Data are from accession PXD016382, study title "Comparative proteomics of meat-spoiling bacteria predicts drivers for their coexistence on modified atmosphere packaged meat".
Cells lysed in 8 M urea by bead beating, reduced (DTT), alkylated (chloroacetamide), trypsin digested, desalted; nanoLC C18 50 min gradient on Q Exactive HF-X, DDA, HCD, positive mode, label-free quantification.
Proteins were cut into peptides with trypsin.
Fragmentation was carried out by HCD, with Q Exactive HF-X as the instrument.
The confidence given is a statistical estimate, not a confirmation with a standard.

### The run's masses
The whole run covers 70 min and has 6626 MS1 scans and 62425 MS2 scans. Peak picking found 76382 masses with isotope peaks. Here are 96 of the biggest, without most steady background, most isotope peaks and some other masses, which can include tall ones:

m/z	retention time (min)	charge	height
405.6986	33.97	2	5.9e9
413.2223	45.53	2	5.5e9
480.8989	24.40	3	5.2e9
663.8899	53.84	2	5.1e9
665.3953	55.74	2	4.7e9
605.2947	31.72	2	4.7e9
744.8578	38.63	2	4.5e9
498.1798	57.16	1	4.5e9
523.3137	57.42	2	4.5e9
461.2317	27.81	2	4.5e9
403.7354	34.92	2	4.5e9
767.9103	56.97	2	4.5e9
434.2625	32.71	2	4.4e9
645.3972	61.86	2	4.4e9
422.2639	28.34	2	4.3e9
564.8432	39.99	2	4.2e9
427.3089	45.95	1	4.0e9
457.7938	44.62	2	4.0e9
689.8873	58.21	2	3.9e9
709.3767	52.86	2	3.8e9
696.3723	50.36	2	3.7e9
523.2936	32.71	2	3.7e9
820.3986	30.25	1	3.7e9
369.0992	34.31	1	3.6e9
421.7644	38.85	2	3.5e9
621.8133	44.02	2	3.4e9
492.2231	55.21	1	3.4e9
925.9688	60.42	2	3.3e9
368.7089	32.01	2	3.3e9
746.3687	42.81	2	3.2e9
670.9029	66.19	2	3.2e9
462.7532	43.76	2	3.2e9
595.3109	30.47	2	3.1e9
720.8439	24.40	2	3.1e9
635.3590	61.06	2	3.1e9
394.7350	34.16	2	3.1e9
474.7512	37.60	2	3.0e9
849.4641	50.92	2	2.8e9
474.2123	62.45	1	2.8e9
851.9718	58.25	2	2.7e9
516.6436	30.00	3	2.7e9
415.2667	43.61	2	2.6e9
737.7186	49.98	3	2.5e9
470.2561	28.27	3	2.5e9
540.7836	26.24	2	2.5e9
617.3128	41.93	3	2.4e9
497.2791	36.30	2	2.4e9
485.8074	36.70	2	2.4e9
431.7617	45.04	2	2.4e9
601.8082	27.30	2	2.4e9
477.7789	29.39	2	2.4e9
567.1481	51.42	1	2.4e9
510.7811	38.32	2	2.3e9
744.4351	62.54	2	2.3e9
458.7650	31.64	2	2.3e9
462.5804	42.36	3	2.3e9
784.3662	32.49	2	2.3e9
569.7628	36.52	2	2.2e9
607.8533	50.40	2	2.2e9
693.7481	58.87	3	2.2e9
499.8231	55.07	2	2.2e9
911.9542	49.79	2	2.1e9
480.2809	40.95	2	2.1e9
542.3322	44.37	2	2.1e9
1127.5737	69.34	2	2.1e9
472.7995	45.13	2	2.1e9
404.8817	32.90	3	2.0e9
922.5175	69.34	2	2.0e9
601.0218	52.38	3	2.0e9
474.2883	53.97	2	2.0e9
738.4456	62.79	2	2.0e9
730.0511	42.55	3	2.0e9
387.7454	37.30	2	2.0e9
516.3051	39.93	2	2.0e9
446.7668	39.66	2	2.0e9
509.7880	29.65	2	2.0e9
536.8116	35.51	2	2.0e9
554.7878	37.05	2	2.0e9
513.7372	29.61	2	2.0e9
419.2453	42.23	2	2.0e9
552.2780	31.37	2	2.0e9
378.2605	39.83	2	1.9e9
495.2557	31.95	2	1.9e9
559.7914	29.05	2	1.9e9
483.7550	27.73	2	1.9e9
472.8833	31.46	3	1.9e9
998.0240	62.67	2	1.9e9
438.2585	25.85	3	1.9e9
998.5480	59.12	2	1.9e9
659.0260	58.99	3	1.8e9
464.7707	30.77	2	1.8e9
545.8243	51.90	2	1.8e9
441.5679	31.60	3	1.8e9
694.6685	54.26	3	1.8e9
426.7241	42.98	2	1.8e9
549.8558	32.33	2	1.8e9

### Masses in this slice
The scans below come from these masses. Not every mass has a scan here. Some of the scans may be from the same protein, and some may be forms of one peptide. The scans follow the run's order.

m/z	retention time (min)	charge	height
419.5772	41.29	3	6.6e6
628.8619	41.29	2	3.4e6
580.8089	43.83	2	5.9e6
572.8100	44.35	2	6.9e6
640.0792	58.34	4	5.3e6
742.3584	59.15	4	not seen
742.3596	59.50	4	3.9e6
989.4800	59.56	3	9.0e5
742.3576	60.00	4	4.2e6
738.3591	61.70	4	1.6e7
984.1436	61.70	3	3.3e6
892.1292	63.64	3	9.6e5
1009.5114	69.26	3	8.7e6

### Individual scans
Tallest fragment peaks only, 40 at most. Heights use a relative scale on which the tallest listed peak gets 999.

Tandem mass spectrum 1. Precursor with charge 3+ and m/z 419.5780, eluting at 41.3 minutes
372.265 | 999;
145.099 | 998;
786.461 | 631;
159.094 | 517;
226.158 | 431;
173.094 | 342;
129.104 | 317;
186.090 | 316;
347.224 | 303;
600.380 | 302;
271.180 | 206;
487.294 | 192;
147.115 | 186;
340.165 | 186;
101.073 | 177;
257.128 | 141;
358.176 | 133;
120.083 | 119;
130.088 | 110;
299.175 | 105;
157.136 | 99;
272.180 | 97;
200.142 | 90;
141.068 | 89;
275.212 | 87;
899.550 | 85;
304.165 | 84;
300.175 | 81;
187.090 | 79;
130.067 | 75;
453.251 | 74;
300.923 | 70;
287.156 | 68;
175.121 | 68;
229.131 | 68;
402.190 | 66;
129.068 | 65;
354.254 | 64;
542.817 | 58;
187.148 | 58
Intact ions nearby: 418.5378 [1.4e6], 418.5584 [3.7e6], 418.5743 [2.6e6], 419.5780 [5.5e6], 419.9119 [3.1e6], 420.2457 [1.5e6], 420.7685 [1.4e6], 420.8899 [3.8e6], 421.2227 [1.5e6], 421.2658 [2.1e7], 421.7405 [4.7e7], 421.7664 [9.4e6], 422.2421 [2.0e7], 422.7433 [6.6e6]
Labelled peaks:
y1: 147.115
y2: 275.212
y3: 372.265
y4: 487.294
y5: 600.380
y6: 786.461
y7: 899.550
y10(2+): 542.817
b2: 173.094
b5: 358.176
y1-H2O: 129.104
y1-NH3: 130.088
y3-H2O: 354.254
b5-H2O: 340.165
b6-H2O: 453.251
a2: 145.099
internal AG-CO: 101.073
internal AG: 129.068
internal AGG: 186.090
internal PK: 226.158
internal AGGA: 257.128
internal IW-CO: 272.180
internal GGAI: 299.175
internal IW: 300.175
imm. W: 159.094
Possible identities: {"TAGGAIWLDPKK": "99%"}

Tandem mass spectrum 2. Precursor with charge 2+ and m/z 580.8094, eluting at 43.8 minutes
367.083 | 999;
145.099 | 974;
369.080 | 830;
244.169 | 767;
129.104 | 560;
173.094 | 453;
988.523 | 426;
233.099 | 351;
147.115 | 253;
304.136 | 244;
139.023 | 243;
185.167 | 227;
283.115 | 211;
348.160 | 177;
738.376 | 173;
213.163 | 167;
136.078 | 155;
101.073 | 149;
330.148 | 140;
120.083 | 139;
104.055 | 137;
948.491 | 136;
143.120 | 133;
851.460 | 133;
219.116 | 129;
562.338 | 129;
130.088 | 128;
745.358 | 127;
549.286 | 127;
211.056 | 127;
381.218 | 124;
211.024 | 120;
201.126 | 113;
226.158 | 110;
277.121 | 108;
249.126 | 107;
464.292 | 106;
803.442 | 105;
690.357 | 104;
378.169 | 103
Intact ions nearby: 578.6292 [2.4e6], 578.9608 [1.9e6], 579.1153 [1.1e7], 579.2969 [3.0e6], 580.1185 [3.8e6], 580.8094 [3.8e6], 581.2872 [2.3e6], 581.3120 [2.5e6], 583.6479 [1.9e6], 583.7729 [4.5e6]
Relative to scan 1, this peptide measures about 96.11 Da lighter. Shared peaks include scan 1's b2 and y1. Shifted by that mass: that scan's y6 to 690.357 (y5 here), y7 to 803.442 (y6 here).
Labelled peaks:
y1: 147.115
y2: 244.169
y5: 690.357
y6: 803.442
y9: 988.523
b2: 173.094
y1-H2O: 129.104
y1-NH3: 130.088
y2-H2O: 226.158
a2: 145.099
Possible identities: {"TAGGAIW[+31.9898]LDPK": "85%"}

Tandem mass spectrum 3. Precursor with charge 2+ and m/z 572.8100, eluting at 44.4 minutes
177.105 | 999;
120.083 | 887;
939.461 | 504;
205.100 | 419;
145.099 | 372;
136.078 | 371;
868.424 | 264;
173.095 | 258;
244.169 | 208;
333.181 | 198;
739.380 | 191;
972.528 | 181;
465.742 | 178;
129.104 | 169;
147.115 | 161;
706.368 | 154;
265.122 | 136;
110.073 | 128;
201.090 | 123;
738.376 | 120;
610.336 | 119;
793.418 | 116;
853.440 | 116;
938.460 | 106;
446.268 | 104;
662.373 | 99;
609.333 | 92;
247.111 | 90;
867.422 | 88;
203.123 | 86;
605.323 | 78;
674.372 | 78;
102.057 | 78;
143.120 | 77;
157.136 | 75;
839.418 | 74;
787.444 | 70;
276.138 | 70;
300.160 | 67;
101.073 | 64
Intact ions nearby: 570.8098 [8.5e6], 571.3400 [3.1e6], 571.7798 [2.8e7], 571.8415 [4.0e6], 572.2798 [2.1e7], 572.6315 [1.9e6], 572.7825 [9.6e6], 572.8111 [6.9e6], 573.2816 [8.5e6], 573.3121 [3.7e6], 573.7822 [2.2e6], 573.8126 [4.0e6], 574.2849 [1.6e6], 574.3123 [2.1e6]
Labelled peaks:
y1: 147.115
y2: 244.169
y6: 787.444
y9: 972.528
b2: 173.095
y1-H2O: 129.104
a2: 145.099
Possible identities: {"TAGGAIW[+15.9949]LDPK": "40%"}

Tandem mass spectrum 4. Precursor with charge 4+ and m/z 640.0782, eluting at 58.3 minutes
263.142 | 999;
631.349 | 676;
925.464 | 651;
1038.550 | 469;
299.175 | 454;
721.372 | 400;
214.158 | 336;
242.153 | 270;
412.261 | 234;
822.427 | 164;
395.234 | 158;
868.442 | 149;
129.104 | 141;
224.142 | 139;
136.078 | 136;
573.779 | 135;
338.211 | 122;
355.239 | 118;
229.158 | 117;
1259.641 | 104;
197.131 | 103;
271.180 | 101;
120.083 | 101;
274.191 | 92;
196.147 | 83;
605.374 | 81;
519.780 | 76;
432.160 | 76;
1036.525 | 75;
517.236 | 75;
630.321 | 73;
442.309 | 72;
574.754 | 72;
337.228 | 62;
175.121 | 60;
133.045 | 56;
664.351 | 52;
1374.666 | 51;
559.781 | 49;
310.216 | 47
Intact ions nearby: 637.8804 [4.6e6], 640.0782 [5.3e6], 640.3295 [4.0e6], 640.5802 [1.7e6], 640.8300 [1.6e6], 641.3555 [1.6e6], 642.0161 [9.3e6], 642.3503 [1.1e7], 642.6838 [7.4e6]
Labelled peaks:
y2: 263.142
y16(2+): 868.442
b4: 442.309
b5: 605.374
b7: 822.427
b9: 1036.525
internal C[+57.0215]GVD: 432.160
imm. F: 120.083
imm. C(cam): 133.045
imm. Y: 136.078
Possible identities: {"KISLYC[+57.0215]GVDPTGDSMHIGHLIPF": "60%"}

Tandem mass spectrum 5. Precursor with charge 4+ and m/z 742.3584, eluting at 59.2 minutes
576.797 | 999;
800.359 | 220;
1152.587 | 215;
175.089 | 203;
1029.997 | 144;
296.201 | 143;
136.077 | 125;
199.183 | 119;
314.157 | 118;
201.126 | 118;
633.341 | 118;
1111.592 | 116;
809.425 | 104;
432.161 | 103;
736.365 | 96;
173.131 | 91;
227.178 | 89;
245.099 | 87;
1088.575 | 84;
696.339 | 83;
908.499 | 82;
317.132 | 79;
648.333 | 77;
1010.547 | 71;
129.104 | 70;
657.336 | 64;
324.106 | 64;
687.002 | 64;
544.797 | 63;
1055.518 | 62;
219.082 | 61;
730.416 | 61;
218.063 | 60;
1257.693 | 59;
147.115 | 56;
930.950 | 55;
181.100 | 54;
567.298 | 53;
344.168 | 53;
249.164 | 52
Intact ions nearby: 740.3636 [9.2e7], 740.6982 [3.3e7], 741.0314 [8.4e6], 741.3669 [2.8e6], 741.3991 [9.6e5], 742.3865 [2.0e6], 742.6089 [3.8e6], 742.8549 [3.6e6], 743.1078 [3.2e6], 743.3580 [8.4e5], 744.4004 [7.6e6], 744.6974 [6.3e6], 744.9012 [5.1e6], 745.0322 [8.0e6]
Labelled peaks:
y1: 147.115
y6: 800.359
y16(2+): 930.950
y18(2+): 1029.997
y18(3+): 687.002
b2: 201.126
y1-H2O: 129.104
y6-CH4SO: 736.365
b3-H2O: 296.201
a2: 173.131
internal C[+57.0215]GV: 317.132
internal C[+57.0215]GVD: 432.161
imm. Y: 136.077
Possible identities: {"ISLYC[+57.0215]GVDPTGDSMHIGHLIPFM[+15.9949]MMK": "20%", "ISLYC[+57.0215]GVDPTGDSMHIGHLIPFMM[+15.9949]MK": "20%", "ISLYC[+57.0215]GVDPTGDSMHIGHLIPFMMM[+15.9949]K": "15%"}
The peaks do not settle the modification site.

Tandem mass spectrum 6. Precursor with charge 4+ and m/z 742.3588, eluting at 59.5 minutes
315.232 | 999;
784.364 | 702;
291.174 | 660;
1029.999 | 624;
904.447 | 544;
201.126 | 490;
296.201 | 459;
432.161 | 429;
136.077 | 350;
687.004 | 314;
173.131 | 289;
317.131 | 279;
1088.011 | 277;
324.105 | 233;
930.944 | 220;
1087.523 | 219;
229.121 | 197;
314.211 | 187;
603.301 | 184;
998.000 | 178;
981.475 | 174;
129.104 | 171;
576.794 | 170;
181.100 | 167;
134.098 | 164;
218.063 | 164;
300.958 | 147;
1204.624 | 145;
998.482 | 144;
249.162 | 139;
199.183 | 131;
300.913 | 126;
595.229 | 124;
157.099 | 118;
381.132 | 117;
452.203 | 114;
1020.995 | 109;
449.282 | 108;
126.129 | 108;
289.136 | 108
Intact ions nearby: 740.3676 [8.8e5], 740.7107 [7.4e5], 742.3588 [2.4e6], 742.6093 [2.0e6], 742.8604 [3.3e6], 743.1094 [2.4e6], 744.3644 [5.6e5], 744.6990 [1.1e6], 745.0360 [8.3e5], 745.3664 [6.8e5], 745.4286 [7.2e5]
Labelled peaks:
y6: 784.364
y10: 1204.624
y16(2+): 930.944
y17(2+): 981.475
y18(2+): 1029.999
y18(3+): 687.004
y19(2+): 1087.523
b2: 201.126
b3: 314.211
y1-H2O: 129.104
y18-CH4SO(2+): 998.000
y18-H2O(2+): 1020.995
b3-H2O: 296.201
a2: 173.131
internal C[+57.0215]GV: 317.131
internal C[+57.0215]GVD: 432.161
imm. Y: 136.077
Possible identities: {"ISLYC[+57.0215]GVDPTGDSM[+15.9949]HIGHLIPFMMMK": "90%"}

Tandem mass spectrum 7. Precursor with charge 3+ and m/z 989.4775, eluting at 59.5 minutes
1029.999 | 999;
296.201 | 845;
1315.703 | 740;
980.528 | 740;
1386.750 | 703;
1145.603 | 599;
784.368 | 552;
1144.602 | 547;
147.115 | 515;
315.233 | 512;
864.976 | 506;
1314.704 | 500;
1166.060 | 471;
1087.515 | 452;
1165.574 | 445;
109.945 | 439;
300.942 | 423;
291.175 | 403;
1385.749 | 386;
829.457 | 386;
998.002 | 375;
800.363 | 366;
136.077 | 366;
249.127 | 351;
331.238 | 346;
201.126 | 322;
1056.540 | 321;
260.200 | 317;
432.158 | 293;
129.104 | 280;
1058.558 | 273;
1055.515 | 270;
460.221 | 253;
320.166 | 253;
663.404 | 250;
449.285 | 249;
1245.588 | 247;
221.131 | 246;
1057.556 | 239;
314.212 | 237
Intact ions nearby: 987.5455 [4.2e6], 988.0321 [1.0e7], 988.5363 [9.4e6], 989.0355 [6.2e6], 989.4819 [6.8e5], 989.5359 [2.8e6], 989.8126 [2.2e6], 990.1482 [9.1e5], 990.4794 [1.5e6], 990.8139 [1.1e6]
Labelled peaks:
y1: 147.115
y6: 800.363
y18(2+): 1029.999
y19(2+): 1087.515
y22(2+): 1245.588
b2: 201.126
b3: 314.212
y1-H2O: 129.104
y18-CH4SO(2+): 998.002
y19-CH4SO(2+): 1055.515
b3-H2O: 296.201
internal C[+57.0215]GVD: 432.158
imm. Y: 136.077
Possible identities: {"ISLYC[+57.0215]GVDPTGDSMHIGHLIPFM[+15.9949]MMK": "20%", "ISLYC[+57.0215]GVDPTGDSM[+15.9949]HIGHLIPFMMMK": "15%", "ISLYC[+57.0215]GVDPTGDSMHIGHLIPFMM[+15.9949]MK": "10%", "ISLYC[+57.0215]GVDPTGDSMHIGHLIPFMMM[+15.9949]K": "10%"}
The peaks do not settle the modification site.

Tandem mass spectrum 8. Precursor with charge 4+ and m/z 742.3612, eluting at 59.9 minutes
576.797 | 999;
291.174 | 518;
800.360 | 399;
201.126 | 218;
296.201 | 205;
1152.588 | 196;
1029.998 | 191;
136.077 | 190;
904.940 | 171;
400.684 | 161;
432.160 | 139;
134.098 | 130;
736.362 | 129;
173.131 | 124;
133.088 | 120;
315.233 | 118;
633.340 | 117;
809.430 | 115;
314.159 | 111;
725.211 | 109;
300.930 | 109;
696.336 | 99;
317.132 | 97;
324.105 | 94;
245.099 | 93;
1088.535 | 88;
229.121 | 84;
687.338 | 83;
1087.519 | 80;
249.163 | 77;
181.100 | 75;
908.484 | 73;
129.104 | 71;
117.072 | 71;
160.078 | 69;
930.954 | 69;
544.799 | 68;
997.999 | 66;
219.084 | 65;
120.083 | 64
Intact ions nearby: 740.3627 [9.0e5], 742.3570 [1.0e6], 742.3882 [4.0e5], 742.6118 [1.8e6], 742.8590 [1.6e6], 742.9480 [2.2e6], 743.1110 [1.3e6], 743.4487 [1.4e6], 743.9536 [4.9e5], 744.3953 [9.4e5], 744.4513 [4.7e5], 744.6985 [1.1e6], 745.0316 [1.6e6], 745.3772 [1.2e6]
Labelled peaks:
y6: 800.360
y6(2+): 400.684
y16(2+): 930.954
y18(2+): 1029.998
y19(2+): 1087.519
b2: 201.126
y1-H2O: 129.104
y6-CH4SO: 736.362
y18-CH4SO(2+): 997.999
b3-H2O: 296.201
a2: 173.131
internal C[+57.0215]GV: 317.132
internal C[+57.0215]GVD: 432.160
imm. F: 120.083
imm. Y: 136.077
Possible identities: {"ISLYC[+57.0215]GVDPTGDSMHIGHLIPFMM[+15.9949]MK": "20%", "ISLYC[+57.0215]GVDPTGDSMHIGHLIPFM[+15.9949]MMK": "20%", "ISLYC[+57.0215]GVDPTGDSMHIGHLIPFMMM[+15.9949]K": "20%"}
The peaks do not settle the modification site.

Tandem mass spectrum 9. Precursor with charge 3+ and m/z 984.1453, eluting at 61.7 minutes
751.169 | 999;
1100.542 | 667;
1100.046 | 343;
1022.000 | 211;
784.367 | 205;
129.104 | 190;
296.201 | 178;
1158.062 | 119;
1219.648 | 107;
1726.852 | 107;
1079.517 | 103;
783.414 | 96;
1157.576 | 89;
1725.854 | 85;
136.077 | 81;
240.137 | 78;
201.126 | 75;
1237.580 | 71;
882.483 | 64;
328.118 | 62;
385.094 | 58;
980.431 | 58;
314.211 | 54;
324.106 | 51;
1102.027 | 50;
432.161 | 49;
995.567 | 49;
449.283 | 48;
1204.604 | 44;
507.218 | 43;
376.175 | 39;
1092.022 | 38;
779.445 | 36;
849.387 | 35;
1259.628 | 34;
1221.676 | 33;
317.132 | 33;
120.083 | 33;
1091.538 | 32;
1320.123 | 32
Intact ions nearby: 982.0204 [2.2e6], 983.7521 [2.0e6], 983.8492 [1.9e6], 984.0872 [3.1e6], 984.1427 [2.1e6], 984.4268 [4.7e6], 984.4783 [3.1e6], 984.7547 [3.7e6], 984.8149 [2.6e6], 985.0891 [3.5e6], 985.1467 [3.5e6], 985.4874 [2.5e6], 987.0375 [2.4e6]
Against scan 6, the neutral mass is about 15.99 Da lighter. Recurring here: scan 6's b2, b3 and y6. Moved by the same mass, divided by the ion's charge: that scan's y18(2+) to 1022.000, y19(2+) to 1079.517.
Labelled peaks:
y6: 784.367
y18(2+): 1022.000
y19(2+): 1079.517
y22(2+): 1237.580
b2: 201.126
b3: 314.211
y1-H2O: 129.104
b3-H2O: 296.201
internal C[+57.0215]GV: 317.132
internal PFM: 376.175
internal C[+57.0215]GVD: 432.161
internal PFMM: 507.218
imm. F: 120.083
imm. Y: 136.077
Possible identities: {"ISLYC[+57.0215]GVDPTGDSMHIGHLIPFMMMK": "90%"}

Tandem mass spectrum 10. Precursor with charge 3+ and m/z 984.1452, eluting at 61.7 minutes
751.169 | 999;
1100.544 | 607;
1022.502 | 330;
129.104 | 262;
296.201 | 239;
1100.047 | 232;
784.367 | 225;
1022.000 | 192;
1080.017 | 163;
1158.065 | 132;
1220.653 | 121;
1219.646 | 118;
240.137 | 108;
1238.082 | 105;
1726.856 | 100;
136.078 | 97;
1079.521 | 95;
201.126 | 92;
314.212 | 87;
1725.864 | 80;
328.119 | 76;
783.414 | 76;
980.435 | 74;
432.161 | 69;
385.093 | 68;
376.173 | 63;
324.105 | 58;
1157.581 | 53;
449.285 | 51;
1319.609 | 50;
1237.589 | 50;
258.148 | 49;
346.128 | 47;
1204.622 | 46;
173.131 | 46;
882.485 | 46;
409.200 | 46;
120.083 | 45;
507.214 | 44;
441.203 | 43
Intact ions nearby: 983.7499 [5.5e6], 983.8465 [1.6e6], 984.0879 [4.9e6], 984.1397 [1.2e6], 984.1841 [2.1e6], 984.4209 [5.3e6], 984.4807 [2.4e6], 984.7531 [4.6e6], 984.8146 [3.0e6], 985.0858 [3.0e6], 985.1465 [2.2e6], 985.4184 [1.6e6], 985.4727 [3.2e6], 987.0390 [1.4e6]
Same precursor as scan 9 and at about the same time. Recurring here: that scan's b2, b3, y6, y18(2+), y19(2+) and y22(2+).
Labelled peaks:
y3: 409.200
y6: 784.367
y10: 1204.622
y18(2+): 1022.000
y19(2+): 1079.521
y22(2+): 1237.589
b2: 201.126
b3: 314.212
y1-H2O: 129.104
b3-H2O: 296.201
a2: 173.131
internal PFM: 376.173
internal C[+57.0215]GVD: 432.161
internal PFMM: 507.214
imm. F: 120.083
imm. Y: 136.078
y18(2+) 13C: 1022.502
y19(2+) 13C: 1080.017
y22(2+) 13C: 1238.082
Possible identities: {"ISLYC[+57.0215]GVDPTGDSMHIGHLIPFMMMK": "90%"}

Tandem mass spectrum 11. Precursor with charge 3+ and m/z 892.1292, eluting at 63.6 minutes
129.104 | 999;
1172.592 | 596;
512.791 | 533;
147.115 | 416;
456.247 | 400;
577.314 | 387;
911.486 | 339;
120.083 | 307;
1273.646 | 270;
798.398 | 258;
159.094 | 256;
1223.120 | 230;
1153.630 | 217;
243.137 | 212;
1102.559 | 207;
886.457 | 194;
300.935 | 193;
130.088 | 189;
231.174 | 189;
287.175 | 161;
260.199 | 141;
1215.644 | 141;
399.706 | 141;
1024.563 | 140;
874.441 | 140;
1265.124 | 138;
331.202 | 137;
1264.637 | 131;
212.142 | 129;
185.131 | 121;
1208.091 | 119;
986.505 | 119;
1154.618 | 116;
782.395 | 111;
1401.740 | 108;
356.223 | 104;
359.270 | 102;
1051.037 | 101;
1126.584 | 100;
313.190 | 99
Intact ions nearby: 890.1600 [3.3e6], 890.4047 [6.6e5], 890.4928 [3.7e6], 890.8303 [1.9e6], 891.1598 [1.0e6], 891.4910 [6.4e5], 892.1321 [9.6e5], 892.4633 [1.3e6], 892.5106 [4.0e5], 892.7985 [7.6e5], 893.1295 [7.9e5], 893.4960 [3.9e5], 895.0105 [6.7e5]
Labelled peaks:
y1: 147.115
y2: 260.199
y3: 359.270
y9: 1102.559
y10: 1215.644
y11: 1401.740
y18(2+): 1172.592
y19(2+): 1223.120
b3: 331.202
b9: 1126.584
b10: 1273.646
b19(2+): 1208.091
b20(2+): 1264.637
y1-H2O: 129.104
y1-NH3: 130.088
y20-NH3(2+): 1265.124
b2-H2O: 212.142
b3-H2O: 313.190
precursor-NH3(3+): 886.457
imm. F: 120.083
imm. W: 159.094
Possible identities: {"KTTPFEFFQFWLNQDDRDVIK": "90%"}

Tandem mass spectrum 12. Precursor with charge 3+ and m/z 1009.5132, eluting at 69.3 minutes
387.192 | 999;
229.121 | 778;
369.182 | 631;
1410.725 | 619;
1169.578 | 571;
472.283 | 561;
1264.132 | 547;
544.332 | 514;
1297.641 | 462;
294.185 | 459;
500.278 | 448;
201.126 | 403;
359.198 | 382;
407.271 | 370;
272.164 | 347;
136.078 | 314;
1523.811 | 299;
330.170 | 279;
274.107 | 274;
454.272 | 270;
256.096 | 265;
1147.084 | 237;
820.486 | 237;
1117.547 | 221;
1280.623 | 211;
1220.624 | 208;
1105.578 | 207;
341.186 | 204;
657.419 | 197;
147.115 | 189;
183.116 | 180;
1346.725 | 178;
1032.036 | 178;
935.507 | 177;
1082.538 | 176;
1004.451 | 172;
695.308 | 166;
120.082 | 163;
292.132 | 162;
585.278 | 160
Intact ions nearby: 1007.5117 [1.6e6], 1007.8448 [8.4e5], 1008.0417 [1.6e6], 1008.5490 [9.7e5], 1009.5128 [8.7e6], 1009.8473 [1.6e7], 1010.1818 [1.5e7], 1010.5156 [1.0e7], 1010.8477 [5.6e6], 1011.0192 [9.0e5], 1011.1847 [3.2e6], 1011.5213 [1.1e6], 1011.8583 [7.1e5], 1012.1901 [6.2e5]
Labelled peaks:
y1: 147.115
y2: 294.185
y3: 407.271
y4: 544.332
y5: 657.419
y6: 820.486
y7: 935.507
y8: 1082.538
y9: 1169.578
y10: 1297.641
y11: 1410.725
y12: 1523.811
y16(2+): 1032.036
y18(2+): 1147.084
y19(2+): 1220.624
y20(2+): 1264.132
b2: 229.121
b3: 330.170
b4: 387.192
b5: 500.278
y9-CH4SO: 1105.578
y10-NH3: 1280.623
y11-CH4SO: 1346.725
b4-H2O: 369.182
a2: 201.126
a4: 359.198
a5: 472.283
internal DTG-H2O: 256.096
internal TGI: 272.164
internal DTG: 274.107
internal YQ: 292.132
imm. F: 120.082
imm. Y: 136.078
Possible identities: {"LDTGISFTEFTYQILQSM[+15.9949]DYLHLFK": "99%"}

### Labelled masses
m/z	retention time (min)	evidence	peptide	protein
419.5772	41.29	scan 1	TAGGAIWLDPKK	tyrS
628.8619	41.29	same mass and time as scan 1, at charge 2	TAGGAIWLDPKK	tyrS
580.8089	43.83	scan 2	TAGGAIW[+31.9898]LDPK	tyrS
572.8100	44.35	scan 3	TAGGAIW[+15.9949]LDPK (only a guess)	tyrS, if the peptide is right
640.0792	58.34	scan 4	KISLYC[+57.0215]GVDPTGDSMHIGHLIPF (uncertain)	tyrS, if the peptide is right
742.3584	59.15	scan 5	ISLYC[+57.0215]GVDPTGDSMHIGHLIPFM[+15.9949]MMK (only a guess)	tyrS, if the peptide is right
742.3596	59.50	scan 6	ISLYC[+57.0215]GVDPTGDSM[+15.9949]HIGHLIPFMMMK	tyrS
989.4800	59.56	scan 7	ISLYC[+57.0215]GVDPTGDSMHIGHLIPFM[+15.9949]MMK (only a guess)	tyrS, if the peptide is right
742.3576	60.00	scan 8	ISLYC[+57.0215]GVDPTGDSMHIGHLIPFMM[+15.9949]MK (only a guess)	tyrS, if the peptide is right
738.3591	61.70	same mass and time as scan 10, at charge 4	ISLYC[+57.0215]GVDPTGDSMHIGHLIPFMMMK	tyrS
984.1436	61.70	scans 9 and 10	ISLYC[+57.0215]GVDPTGDSMHIGHLIPFMMMK	tyrS
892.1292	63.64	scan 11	KTTPFEFFQFWLNQDDRDVIK	tyrS
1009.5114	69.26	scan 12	LDTGISFTEFTYQILQSM[+15.9949]DYLHLFK	tyrS

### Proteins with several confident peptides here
- Scans 1, 2, 6, 9, 10, 11 and 12: 5 peptides of Tyrosine--tRNA ligase (tyrS, A0AAW9JQI6). These scans cover residues 31-56, 157-181 and 234-265 of its 419 residues. Scans 3, 4, 5, 7 and 8 may belong here too.